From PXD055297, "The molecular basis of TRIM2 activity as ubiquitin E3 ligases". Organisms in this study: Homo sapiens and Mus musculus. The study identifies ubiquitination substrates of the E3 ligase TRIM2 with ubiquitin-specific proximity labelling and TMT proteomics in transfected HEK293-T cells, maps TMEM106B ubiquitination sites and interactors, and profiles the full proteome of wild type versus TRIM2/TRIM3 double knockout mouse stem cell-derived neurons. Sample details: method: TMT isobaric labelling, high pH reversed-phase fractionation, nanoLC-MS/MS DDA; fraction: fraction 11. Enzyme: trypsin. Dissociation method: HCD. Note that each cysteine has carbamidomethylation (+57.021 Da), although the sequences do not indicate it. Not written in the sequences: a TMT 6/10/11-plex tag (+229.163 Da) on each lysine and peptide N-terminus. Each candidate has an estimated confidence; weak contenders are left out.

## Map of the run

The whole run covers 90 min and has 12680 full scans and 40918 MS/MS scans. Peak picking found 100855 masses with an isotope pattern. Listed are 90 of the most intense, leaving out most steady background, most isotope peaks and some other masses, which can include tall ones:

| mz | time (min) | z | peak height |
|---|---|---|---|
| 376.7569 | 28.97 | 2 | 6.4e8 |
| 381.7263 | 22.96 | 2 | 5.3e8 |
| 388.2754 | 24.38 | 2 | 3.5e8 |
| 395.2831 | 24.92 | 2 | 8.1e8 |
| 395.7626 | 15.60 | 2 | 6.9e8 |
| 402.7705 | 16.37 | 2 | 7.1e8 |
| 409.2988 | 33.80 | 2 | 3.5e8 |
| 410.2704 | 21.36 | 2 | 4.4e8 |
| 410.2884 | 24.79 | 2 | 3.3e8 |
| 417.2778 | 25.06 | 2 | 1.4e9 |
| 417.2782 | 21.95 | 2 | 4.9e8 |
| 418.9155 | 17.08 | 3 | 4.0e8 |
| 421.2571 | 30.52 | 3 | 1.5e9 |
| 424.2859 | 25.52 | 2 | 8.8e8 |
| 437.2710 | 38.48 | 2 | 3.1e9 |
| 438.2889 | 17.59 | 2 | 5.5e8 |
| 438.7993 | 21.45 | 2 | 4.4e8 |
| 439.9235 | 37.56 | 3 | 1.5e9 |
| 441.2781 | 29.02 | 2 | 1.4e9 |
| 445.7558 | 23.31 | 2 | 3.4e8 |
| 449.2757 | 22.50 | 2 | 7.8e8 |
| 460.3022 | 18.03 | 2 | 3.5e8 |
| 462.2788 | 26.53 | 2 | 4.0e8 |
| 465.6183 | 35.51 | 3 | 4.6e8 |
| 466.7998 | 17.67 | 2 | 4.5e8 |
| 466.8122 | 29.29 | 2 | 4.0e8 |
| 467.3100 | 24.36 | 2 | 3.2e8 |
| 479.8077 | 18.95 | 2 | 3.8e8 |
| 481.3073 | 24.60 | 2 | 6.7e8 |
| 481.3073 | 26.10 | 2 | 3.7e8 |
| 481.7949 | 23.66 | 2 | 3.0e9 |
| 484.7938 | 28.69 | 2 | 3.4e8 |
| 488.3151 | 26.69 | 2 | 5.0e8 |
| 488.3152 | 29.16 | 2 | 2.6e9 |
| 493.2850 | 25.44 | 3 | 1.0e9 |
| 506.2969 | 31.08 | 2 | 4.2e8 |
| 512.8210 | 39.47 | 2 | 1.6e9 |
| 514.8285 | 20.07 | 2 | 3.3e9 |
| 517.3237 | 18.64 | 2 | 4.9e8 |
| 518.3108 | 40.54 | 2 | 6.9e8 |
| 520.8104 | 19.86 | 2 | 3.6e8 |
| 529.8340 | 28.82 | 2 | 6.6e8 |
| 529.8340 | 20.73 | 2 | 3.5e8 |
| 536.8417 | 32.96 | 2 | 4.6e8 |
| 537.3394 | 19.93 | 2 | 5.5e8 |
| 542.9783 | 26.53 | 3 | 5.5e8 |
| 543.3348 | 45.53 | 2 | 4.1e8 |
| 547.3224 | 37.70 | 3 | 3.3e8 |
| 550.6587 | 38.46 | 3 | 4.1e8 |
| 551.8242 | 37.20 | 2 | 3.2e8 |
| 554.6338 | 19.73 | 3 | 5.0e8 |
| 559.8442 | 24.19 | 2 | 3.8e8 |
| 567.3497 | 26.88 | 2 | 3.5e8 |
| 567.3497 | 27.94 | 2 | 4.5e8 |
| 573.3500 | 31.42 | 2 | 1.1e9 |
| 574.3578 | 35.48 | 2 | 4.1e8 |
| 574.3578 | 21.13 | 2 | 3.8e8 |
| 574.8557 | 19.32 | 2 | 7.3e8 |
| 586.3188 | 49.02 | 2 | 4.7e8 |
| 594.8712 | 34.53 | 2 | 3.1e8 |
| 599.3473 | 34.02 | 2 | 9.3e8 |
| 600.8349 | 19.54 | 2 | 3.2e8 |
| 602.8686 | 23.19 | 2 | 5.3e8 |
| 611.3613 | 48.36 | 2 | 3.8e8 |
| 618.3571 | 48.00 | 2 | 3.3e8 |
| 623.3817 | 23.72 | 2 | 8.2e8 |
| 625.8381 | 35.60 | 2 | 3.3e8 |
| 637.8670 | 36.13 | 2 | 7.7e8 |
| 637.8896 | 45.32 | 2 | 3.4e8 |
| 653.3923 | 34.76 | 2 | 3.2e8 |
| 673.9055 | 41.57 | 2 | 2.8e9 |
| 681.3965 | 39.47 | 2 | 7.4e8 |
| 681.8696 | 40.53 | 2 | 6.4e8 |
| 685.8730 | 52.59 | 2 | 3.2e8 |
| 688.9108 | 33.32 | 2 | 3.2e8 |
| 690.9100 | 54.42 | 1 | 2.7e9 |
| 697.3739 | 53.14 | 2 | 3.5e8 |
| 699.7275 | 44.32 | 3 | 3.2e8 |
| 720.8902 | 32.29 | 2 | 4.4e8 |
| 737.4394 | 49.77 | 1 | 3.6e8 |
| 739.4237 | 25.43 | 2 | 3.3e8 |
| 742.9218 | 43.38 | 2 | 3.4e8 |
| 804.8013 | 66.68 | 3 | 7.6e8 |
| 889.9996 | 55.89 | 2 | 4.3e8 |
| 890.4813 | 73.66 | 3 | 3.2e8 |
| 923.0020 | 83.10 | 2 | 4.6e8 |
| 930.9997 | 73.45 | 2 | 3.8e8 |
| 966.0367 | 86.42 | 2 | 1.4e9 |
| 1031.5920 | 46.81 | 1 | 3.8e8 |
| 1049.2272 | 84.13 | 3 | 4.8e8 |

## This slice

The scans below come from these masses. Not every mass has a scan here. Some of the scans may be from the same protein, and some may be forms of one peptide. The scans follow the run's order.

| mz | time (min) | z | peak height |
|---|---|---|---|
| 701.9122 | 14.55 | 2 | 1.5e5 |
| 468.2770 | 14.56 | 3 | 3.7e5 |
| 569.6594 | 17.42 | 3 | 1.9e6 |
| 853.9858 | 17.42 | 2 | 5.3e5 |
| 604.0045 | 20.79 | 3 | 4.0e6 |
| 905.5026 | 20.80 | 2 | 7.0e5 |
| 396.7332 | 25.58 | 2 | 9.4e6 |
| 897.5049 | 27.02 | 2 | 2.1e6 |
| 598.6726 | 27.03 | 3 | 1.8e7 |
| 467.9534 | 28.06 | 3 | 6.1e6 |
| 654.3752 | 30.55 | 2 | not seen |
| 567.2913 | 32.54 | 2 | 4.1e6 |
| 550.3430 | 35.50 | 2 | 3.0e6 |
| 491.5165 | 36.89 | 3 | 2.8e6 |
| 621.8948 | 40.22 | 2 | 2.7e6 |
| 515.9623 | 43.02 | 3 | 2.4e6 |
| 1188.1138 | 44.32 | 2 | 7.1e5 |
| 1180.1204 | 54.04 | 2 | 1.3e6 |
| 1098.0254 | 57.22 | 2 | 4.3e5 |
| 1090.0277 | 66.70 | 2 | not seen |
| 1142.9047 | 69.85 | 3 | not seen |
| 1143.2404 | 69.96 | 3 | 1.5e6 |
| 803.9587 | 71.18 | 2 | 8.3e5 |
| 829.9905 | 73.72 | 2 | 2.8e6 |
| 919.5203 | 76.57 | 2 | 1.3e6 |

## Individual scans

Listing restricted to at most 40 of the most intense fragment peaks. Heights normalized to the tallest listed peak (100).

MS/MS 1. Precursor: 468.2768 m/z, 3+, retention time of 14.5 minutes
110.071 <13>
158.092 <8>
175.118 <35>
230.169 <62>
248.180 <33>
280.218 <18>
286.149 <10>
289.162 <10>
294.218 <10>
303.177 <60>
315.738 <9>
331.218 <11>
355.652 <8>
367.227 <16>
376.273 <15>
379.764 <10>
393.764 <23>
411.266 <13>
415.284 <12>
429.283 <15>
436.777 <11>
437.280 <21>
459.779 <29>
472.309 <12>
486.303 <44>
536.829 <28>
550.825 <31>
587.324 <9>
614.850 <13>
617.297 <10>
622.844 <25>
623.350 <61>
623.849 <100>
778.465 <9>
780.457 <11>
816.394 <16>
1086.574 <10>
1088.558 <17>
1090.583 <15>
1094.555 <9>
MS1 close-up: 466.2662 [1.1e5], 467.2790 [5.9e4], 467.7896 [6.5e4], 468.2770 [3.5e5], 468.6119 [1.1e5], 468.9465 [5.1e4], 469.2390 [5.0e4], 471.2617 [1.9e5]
First choice: KAQANEQR
Confidence: very strong
Protein: Huntingtin-interacting protein 1 (Hip1, Q8VD75)
Peak labels:
158.092 y1-NH3
175.118 y1
230.169 tag ion
286.149 y2-NH3
294.218 b1++
303.177 y2
393.764 b3++
429.283 b4++
486.303 b5++
550.825 b6++
614.850 b7++
617.297 y5
816.394 y7

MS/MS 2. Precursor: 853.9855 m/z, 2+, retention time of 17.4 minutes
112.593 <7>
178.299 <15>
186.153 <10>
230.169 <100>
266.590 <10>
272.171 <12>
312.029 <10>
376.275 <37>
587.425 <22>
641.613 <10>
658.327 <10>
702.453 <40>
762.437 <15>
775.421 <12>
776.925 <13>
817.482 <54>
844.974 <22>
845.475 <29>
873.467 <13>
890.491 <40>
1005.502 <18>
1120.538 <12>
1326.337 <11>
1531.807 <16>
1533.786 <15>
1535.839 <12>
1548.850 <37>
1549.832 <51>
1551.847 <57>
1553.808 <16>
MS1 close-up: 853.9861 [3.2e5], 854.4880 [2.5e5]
First choice: KDDQGNSQK
Confidence: strong
Protein: Nucleolar protein 8 (Nol8, Q3UHX0)
Peak labels:
230.169 tag ion
376.275 y1
587.425 b1
702.453 b2
762.437 y5
817.482 b3
844.974 precursor-H2O++
845.475 precursor-NH3++
873.467 y6-NH3
890.491 y6
1005.502 y7
1120.538 y8

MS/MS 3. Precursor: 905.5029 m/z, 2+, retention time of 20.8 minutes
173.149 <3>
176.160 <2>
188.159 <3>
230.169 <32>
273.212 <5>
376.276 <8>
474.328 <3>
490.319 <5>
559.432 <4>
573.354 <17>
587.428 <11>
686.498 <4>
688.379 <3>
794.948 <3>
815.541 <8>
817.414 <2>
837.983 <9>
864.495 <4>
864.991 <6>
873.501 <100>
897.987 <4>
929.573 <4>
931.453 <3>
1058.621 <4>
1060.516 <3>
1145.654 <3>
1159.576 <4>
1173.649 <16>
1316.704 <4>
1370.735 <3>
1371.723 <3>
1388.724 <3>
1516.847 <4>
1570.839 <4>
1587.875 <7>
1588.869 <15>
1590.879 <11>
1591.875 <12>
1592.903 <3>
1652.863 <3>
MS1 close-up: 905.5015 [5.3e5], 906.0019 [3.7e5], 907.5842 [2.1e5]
First choice: KVENEDM[Oxidation]NK
Confidence: very strong
Protein: Septin-2 (Septin2, P42208)
Peak labels:
230.169 tag ion
376.276 y1
490.319 y2
559.432 a1
573.354 y3-CH4SO
587.428 b1
686.498 b2
688.379 y4-CH4SO
815.541 b3
873.501 precursor-CH4SO++
1058.621 b5
1060.516 y7-CH4SO
1145.654 a6
1159.576 y8-CH4SO
1173.649 b6
1370.735 b8-CH4SO

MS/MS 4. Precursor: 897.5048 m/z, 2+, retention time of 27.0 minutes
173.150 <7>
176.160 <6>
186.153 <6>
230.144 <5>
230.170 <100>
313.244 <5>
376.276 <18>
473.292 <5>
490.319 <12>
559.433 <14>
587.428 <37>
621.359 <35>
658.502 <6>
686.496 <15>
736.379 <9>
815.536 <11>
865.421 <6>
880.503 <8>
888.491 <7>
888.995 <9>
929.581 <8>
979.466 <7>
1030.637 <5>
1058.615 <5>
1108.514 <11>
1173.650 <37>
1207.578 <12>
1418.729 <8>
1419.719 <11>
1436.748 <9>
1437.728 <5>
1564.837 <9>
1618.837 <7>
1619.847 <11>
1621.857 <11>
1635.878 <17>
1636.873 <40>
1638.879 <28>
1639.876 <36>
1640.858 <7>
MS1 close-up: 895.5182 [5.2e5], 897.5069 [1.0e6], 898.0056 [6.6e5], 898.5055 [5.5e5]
Relative to scan 3, the neutral mass is about 16.00 Da lighter. Shared peaks include that scan's b1, b2, b3, b5, b6, y1 and y2.
First choice: KVENEDMNK
Confidence: very strong
Protein: Septin-2 (Septin2, P42208)
Peak labels:
230.170 tag ion
376.276 y1
473.292 y2-NH3
490.319 y2
559.433 a1
587.428 b1
621.359 y3
658.502 a2
686.496 b2
736.379 y4
815.536 b3
865.421 y5
888.491 precursor-H2O++
888.995 precursor-NH3++
929.581 b4
979.466 y6
1058.615 b5
1108.514 y7
1173.650 b6
1207.578 y8
1418.729 b8

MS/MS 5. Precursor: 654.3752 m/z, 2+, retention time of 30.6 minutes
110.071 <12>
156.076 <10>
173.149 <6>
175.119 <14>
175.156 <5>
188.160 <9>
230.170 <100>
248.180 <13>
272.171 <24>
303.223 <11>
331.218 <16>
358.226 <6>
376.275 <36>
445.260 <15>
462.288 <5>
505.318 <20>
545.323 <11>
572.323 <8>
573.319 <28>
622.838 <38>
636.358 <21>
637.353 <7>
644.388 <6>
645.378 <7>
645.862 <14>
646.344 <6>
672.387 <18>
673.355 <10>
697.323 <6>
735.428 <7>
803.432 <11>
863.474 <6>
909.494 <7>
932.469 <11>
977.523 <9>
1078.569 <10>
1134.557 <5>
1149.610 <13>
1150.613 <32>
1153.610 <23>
First choice: TNQVMEK
Confidence: very strong
Protein: Nucleolar protein 8 (Nol8, Q3UHX0)
Peak labels:
230.170 tag ion
303.223 a1
331.218 b1
376.275 y1
445.260 b2
505.318 y2
545.323 a3
573.319 b3
636.358 y3
644.388 a4
645.862 precursor-NH3++
672.387 b4
735.428 y4
803.432 b5
932.469 b6
977.523 y6

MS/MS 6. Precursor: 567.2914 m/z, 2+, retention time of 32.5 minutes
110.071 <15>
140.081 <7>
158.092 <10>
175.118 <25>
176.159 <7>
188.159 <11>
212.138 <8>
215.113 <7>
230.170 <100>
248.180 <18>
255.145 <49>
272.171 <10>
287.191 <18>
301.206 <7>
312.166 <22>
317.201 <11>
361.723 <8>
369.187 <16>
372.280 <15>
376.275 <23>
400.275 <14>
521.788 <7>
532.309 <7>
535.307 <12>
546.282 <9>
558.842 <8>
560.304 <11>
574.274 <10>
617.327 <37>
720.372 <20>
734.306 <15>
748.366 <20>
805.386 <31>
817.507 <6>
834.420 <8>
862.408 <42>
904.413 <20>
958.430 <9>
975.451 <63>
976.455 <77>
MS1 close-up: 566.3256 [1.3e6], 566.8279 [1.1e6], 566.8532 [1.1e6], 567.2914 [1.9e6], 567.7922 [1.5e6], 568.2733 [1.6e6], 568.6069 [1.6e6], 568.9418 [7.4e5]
First choice: GLCGMGGPR
Confidence: very strong
Protein: Putative hydrolase DDAH2 (Ddah2, Q99LD8)
Peak labels:
158.092 y1-NH3
175.118 y1
230.170 tag ion
255.145 y2-NH3
272.171 y2
287.191 b1
312.166 y3-NH3
369.187 y4-NH3
372.280 a2
400.275 b2
532.309 a3
560.304 b3
574.274 y6
617.327 b4
720.372 a5
734.306 y7
748.366 b5
805.386 b6
862.408 b7

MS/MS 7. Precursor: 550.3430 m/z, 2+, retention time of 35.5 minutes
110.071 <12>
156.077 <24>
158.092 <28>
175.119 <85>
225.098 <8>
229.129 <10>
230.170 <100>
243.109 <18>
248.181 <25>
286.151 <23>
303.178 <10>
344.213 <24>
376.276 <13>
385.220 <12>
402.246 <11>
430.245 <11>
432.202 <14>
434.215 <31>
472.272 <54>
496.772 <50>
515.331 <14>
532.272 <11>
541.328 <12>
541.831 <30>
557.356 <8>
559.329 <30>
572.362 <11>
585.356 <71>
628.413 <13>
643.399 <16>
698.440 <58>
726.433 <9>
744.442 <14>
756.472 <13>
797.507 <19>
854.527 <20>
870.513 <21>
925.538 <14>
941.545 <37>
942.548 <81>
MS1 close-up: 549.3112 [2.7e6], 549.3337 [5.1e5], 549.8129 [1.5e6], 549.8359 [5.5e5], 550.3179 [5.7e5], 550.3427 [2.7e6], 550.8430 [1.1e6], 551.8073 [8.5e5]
First choice: NQLIVGAR
Confidence: very strong
Protein: Semaphorin-5B (Sema5b, Q60519)
Peak labels:
158.092 y1-NH3
175.119 y1
229.129 y2-NH3
230.170 tag ion
286.151 y3-NH3
303.178 y3
344.213 b1
385.220 y4-NH3
402.246 y4
472.272 b2
515.331 y5
541.831 precursor-NH3++
557.356 a3
585.356 b3
628.413 y6
698.440 b4
756.472 y7
797.507 b5
854.527 b6

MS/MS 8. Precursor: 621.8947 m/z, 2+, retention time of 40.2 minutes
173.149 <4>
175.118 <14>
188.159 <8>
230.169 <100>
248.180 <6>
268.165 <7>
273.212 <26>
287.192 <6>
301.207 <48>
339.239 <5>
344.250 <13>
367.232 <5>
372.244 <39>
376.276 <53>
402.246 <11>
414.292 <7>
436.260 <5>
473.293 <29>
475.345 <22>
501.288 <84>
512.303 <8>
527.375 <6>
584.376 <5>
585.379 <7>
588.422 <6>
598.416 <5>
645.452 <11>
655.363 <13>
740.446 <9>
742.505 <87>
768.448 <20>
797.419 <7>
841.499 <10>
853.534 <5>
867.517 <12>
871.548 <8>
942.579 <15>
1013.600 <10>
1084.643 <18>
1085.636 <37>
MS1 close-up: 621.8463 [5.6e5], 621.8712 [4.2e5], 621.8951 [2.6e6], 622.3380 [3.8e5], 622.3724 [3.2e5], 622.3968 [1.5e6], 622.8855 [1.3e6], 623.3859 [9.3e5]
First choice: AAEPGLVK
Confidence: very strong
Protein: Serine/arginine repetitive matrix protein 3 (Srrm3, Q80WV7)
Peak labels:
230.169 tag ion
268.165 PGL internal
273.212 a1
301.207 b1
344.250 a2
367.232 PGLV internal
372.244 b2
376.276 y1
473.293 a3
475.345 y2
501.288 b3
645.452 y4
655.363 b5
742.505 y5
768.448 b6
853.534 y6-H2O
867.517 b7
871.548 y6
942.579 y7

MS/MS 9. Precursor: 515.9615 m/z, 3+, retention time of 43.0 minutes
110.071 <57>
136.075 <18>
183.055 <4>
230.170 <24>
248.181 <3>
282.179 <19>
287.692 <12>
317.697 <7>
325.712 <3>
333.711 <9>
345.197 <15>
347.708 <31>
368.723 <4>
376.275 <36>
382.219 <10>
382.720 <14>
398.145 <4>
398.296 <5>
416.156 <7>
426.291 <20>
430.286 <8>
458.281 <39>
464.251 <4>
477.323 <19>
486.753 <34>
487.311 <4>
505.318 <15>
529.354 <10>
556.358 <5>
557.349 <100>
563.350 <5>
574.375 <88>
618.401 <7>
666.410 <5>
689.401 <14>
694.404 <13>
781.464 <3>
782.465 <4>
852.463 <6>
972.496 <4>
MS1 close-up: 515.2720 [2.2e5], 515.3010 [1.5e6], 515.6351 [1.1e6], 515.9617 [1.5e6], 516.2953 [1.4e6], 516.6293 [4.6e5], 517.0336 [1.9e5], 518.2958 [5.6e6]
First choice: DIVHYDPTK
Confidence: very strong
Protein: Nucleolar protein 8 (Nol8, Q3UHX0)
Peak labels:
110.071 imm(H)
136.075 imm(Y)
230.170 tag ion
287.692 y3++
345.197 b1
347.708 b4++
376.275 y1
416.156 HYD internal
430.286 a2
458.281 b2
477.323 y2
486.753 b6++
529.354 a3
557.349 b3
574.375 y3
666.410 a4
689.401 y4
694.404 b4
852.463 y5
972.496 b6

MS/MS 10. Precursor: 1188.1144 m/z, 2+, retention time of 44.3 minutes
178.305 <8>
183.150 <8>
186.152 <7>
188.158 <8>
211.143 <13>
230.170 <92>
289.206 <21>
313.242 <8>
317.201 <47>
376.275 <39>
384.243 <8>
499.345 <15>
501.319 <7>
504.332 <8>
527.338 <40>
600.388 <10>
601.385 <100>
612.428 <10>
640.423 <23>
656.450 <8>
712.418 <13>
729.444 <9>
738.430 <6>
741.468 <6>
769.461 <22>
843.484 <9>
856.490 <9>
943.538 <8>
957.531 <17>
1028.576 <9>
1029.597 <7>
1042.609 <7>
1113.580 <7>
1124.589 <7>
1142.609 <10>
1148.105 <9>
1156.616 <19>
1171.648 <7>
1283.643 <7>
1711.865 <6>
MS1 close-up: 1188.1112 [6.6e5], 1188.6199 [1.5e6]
First choice: SPLIESTANM[Oxidation]ENNQPQK
Confidence: very strong
Protein: Protein phosphatase 1 regulatory subunit 12A (Ppp1r12a, Q9DBR7)
Peak labels:
183.150 PL-CO internal
211.143 PL internal
230.170 tag ion
289.206 a1
317.201 b1
376.275 y1
499.345 a3
504.332 y2
527.338 b3
601.385 y3
612.428 a4
640.423 b4
712.418 y4-NH3
729.444 y4
741.468 a5
769.461 b5
843.484 y5
856.490 b6
957.531 b7
1028.576 b8
1142.609 b9
1283.643 y9-CH4SO

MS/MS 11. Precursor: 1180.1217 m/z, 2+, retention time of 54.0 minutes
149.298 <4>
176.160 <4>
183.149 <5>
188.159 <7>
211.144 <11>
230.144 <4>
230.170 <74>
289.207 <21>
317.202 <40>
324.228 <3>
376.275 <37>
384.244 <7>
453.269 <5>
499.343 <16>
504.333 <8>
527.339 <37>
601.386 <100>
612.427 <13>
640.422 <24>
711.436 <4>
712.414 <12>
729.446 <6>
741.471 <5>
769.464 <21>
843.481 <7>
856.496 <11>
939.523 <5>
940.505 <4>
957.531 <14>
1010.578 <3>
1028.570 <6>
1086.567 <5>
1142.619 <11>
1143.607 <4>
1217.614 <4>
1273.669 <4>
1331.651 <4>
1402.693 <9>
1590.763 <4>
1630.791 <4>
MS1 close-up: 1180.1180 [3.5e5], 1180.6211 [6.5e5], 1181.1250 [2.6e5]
Compared with scan 10, the neutral mass is about 15.99 Da lighter. The peaks in common include that scan's b7, b8, b9, y1, y2, y3, y4 and y5.
First choice: SPLIESTANMENNQPQK
Confidence: very strong
Protein: Protein phosphatase 1 regulatory subunit 12A (Ppp1r12a, Q9DBR7)
Peak labels:
183.149 PL-CO internal
211.144 PL internal
230.170 tag ion
289.207 a1
317.202 b1
324.228 PLI internal
376.275 y1
453.269 PLIE internal
499.343 a3
504.333 y2
527.339 b3
601.386 y3
612.427 a4
640.422 b4
711.436 y4-H2O
712.414 y4-NH3
729.446 y4
741.471 a5
769.464 b5
843.481 y5
856.496 b6
939.523 b7-H2O
940.505 y6-NH3
957.531 b7
1010.578 b8-H2O
1028.570 b8
1086.567 y7
1142.619 b9
1217.614 y8
1273.669 b10
1331.651 y9
1402.693 b11
1590.763 y12
1630.791 b13

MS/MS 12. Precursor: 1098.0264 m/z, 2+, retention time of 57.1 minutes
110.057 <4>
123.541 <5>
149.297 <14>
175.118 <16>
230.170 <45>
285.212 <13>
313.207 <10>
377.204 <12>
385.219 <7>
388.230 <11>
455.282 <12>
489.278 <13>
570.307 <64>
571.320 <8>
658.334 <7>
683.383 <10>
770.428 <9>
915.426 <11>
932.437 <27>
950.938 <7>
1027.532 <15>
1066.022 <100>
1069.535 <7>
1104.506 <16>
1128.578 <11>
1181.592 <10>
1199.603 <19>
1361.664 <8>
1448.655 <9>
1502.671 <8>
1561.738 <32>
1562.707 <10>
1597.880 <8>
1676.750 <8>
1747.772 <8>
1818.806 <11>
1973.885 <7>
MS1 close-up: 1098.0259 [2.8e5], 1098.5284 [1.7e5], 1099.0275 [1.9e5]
First choice: M[Oxidation]AADLSQETAPCWTGVGR
Confidence: very strong
Protein: Glypican-2 (Gpc2, Q8BKV1)
Peak labels:
175.118 y1
230.170 tag ion
377.204 b1
388.230 y4
455.282 b3-CH4SO
489.278 y5
570.307 b4-CH4SO
658.334 y6-NH3
915.426 y8-NH3
932.437 y8
1066.022 precursor-CH4SO++
1104.506 y10
1199.603 b10-CH4SO
1448.655 y13
1502.671 b12-H2O
1561.738 y14
1676.750 y15
1747.772 y16

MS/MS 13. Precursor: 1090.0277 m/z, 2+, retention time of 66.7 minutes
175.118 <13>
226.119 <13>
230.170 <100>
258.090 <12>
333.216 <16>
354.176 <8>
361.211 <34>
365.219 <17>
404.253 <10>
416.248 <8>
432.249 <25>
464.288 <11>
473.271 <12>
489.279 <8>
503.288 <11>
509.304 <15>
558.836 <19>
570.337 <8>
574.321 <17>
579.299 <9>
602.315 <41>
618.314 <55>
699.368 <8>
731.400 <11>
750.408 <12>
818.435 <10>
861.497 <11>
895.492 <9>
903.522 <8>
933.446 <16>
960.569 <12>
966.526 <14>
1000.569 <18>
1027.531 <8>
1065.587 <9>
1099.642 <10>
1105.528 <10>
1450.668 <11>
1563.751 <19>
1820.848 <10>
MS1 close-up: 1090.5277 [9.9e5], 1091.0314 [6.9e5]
Relative to scan 12, the neutral mass is about 16.00 Da lighter. Recurring here: that scan's y1 and y5. Shifted by that mass: scan 12's b1 to 361.211.
First choice: MAADLSQETAPCWTGVGR
Confidence: strong
Protein: Glypican-2 (Gpc2, Q8BKV1)
Peak labels:
175.118 y1
230.170 tag ion
333.216 a1
361.211 b1
404.253 a2
432.249 b2
489.279 y5
503.288 b3
618.314 b4
731.400 b5
818.435 b6

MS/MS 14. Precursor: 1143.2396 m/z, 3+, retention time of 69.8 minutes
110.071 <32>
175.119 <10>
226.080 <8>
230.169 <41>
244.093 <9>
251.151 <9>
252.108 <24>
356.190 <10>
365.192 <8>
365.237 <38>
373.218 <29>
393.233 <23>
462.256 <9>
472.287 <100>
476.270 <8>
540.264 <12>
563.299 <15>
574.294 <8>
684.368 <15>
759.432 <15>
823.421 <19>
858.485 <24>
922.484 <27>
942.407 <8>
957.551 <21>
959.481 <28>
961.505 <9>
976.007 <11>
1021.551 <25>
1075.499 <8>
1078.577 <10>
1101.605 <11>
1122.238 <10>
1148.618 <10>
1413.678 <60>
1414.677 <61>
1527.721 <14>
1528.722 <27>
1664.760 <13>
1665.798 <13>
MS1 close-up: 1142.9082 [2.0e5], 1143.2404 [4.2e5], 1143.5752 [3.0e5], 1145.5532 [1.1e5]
First choice: YM[Oxidation]SPVVVGSLNEQLHNPELDTSSPDVPTR as its M+1 isotope
Confidence: moderate
Lower-ranked matches: YM[Oxidation]SPVVVGSLN[Deamidated]EQLHNPELDTSSPDVPTR [very weak]
The 1 Da shift has two readings: isotope or deamidation.
Protein: Glypican-2 (Gpc2, Q8BKV1)
Peak labels for the leading candidate:
110.071 imm(H)
175.119 y1
226.080 NE-H2O internal
230.169 tag ion
244.093 NE internal
251.151 LH internal
252.108 HN internal
356.190 y3-NH3
365.192 LHN internal
365.237 a1
373.218 y3
393.233 b1
472.287 y4
476.270 b2-CH4SO
540.264 b2
563.299 b3-CH4SO
684.368 y6
823.421 b5
858.485 b6-CH4SO
922.484 b6
957.551 b7-CH4SO
959.481 y9
1021.551 b7
1078.577 b8
1101.605 b9-CH4SO
1413.678 y13
1414.677 y13 iso1
1527.721 y14
1528.722 y14 iso1

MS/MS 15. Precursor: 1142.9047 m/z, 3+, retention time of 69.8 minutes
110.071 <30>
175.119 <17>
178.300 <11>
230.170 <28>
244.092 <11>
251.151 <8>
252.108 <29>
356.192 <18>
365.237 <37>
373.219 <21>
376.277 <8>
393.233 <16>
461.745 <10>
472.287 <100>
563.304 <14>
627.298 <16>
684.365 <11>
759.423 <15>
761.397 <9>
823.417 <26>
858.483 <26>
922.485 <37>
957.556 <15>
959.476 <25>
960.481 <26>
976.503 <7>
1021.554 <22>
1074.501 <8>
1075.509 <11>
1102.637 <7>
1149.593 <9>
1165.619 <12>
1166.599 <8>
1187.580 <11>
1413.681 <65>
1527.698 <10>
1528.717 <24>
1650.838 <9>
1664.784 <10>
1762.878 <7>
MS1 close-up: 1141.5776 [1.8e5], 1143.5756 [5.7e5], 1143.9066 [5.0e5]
First choice: YM[Oxidation]SPVVVGSLNEQLHNPELDTSSPDVPTR
Confidence: very strong
Protein: Glypican-2 (Gpc2, Q8BKV1)
Peak labels:
110.071 imm(H)
175.119 y1
230.170 tag ion
244.092 NE internal
251.151 LH internal
252.108 HN internal
356.192 y3-NH3
365.237 a1
373.219 y3
393.233 b1
472.287 y4
563.304 b3-CH4SO
627.298 b3
684.365 y6
759.423 b5-CH4SO
823.417 b5
858.483 b6-CH4SO
922.485 b6
957.556 b7-CH4SO
959.476 y9
960.481 y9 iso1
1021.554 b7
1074.501 y10
1075.509 y10 iso1
1165.619 b9
1187.580 y11
1413.681 y13
1664.784 y15

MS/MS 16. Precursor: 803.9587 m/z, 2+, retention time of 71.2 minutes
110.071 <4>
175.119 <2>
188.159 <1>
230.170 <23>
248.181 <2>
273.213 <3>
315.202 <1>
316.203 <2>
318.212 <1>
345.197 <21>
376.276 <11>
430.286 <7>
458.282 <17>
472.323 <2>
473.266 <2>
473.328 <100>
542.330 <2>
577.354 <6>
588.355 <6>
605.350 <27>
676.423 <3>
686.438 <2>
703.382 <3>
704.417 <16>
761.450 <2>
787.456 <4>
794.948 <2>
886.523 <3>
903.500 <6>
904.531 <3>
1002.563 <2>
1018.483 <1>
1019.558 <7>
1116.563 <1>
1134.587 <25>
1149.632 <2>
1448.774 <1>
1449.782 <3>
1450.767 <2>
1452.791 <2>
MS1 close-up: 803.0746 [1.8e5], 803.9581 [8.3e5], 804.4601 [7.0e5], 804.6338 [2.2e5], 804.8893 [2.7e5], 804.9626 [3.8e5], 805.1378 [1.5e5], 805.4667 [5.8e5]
First choice: DLFVTVDDPK
Confidence: very strong
Protein: Sorting nexin-30 (Snx30, Q8CE50)
Peak labels:
230.170 tag ion
345.197 b1
376.276 y1
430.286 a2
458.282 b2
473.328 y2
577.354 a3
588.355 y3
605.350 b3
676.423 a4
703.382 y4
704.417 b4
787.456 b5-H2O
794.948 precursor-H2O++
886.523 b6-H2O
903.500 y6
904.531 b6
1002.563 y7
1019.558 b7
1134.587 b8
1149.632 y8

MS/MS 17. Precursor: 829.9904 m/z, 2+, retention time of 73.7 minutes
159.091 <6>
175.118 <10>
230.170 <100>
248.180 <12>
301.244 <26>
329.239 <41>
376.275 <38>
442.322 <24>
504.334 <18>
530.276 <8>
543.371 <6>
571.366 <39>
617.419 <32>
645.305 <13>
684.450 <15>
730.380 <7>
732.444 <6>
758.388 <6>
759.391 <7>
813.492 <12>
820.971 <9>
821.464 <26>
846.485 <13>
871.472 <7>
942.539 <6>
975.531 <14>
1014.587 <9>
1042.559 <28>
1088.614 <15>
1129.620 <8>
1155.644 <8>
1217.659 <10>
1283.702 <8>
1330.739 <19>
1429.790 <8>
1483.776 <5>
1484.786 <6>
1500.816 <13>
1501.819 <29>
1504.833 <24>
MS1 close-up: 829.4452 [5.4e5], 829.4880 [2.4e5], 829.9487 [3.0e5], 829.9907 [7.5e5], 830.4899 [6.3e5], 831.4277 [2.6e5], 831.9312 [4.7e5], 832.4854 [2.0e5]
First choice: VLELENDLQK
Confidence: very strong
Protein: Huntingtin-interacting protein 1 (Hip1, Q8VD75)
Peak labels:
230.170 tag ion
301.244 a1
329.239 b1
376.275 y1
442.322 b2
504.334 y2
543.371 a3
571.366 b3
617.419 y3
684.450 b4
732.444 y4
813.492 b5
846.485 y5
975.531 y6
1042.559 b7
1088.614 y7
1155.644 b8
1217.659 y8
1283.702 b9
1330.739 y9
Probably mixed in: ANDDIIVNWVNR, 2+, precursor 829.44. Ions: y1 175.118, b3 530.276, b4 645.305, b5 758.388, b6 871.472, b11 1483.776

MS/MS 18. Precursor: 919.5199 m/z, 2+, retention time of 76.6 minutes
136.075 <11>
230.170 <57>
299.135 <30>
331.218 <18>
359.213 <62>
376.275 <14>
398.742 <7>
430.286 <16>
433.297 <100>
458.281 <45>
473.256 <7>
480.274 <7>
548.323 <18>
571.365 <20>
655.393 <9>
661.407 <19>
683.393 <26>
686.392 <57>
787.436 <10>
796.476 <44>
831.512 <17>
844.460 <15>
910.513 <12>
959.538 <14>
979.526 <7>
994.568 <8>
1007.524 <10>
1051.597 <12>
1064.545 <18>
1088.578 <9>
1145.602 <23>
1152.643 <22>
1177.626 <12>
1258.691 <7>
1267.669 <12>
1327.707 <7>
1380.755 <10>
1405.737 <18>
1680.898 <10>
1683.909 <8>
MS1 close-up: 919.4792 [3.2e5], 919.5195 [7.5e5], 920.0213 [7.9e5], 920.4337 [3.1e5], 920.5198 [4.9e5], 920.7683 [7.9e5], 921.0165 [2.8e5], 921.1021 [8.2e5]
First choice: EVIDTGYGILDGK
Confidence: very strong
Protein: Protein canopy homolog 3 (Cnpy3, Q9DAU1)
Peak labels:
136.075 imm(Y)
230.170 tag ion
331.218 a1
359.213 b1
376.275 y1
430.286 a2
433.297 y2
458.281 b2
548.323 y3
571.365 b3
661.407 y4
686.392 b4
787.436 b5
831.512 y6
844.460 b6
910.513 precursor-H2O++
979.526 a7
994.568 y7
1007.524 b7
1051.597 y8
1064.545 b8
1152.643 y9
1177.626 b9
1267.669 y10
1380.755 y11
1405.737 b11

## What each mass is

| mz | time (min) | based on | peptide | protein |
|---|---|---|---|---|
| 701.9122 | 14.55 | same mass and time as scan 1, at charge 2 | KAQANEQR | Hip1 |
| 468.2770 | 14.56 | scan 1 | KAQANEQR | Hip1 |
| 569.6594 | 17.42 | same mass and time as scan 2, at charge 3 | KDDQGNSQK | Nol8 |
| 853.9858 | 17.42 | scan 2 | KDDQGNSQK | Nol8 |
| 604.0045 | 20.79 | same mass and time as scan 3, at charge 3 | KVENEDM[Oxidation]NK | Septin2 |
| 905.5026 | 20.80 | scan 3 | KVENEDM[Oxidation]NK | Septin2 |
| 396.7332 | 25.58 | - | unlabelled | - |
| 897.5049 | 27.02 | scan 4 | KVENEDMNK | Septin2 |
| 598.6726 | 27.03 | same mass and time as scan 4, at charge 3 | KVENEDMNK | Septin2 |
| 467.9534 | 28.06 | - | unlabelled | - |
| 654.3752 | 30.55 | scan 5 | TNQVMEK | Nol8 |
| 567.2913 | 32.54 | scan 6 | GLCGMGGPR | Ddah2 |
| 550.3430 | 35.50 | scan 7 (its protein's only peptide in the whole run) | NQLIVGAR | Sema5b (rests on one peptide) |
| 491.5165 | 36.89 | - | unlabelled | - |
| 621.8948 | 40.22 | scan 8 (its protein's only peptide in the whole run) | AAEPGLVK | Srrm3 (rests on one peptide) |
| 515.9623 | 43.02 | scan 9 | DIVHYDPTK | Nol8 |
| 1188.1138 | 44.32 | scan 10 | SPLIESTANM[Oxidation]ENNQPQK | Ppp1r12a |
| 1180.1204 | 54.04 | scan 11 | SPLIESTANMENNQPQK | Ppp1r12a |
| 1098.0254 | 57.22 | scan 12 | M[Oxidation]AADLSQETAPCWTGVGR | Gpc2 |
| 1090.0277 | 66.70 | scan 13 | MAADLSQETAPCWTGVGR | Gpc2 |
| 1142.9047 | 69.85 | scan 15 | YM[Oxidation]SPVVVGSLNEQLHNPELDTSSPDVPTR | Gpc2 |
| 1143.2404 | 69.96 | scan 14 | YM[Oxidation]SPVVVGSLNEQLHNPELDTSSPDVPTR as its M+1 isotope (uncertain) | Gpc2 |
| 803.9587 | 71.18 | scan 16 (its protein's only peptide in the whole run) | DLFVTVDDPK | Snx30 (rests on one peptide) |
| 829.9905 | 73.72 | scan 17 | VLELENDLQK | Hip1 |
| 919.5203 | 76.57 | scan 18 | EVIDTGYGILDGK | Cnpy3 |

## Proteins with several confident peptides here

- Scans 1 and 17: 2 peptides of Huntingtin-interacting protein 1 (Hip1, Q8VD75). These scans cover residues 460-467 and 979-988 of its 1029 residues.
- Scans 2, 5 and 9: 3 peptides of Nucleolar protein 8 (Nol8, Q3UHX0). These scans cover residues 43-51, 241-247 and 924-932 of its 1147 residues.
- Scans 12, 13, 14 and 15: 2 peptides of Glypican-2 (Gpc2, Q8BKV1). These scans cover residues 418-435 and 438-466 of its 579 residues.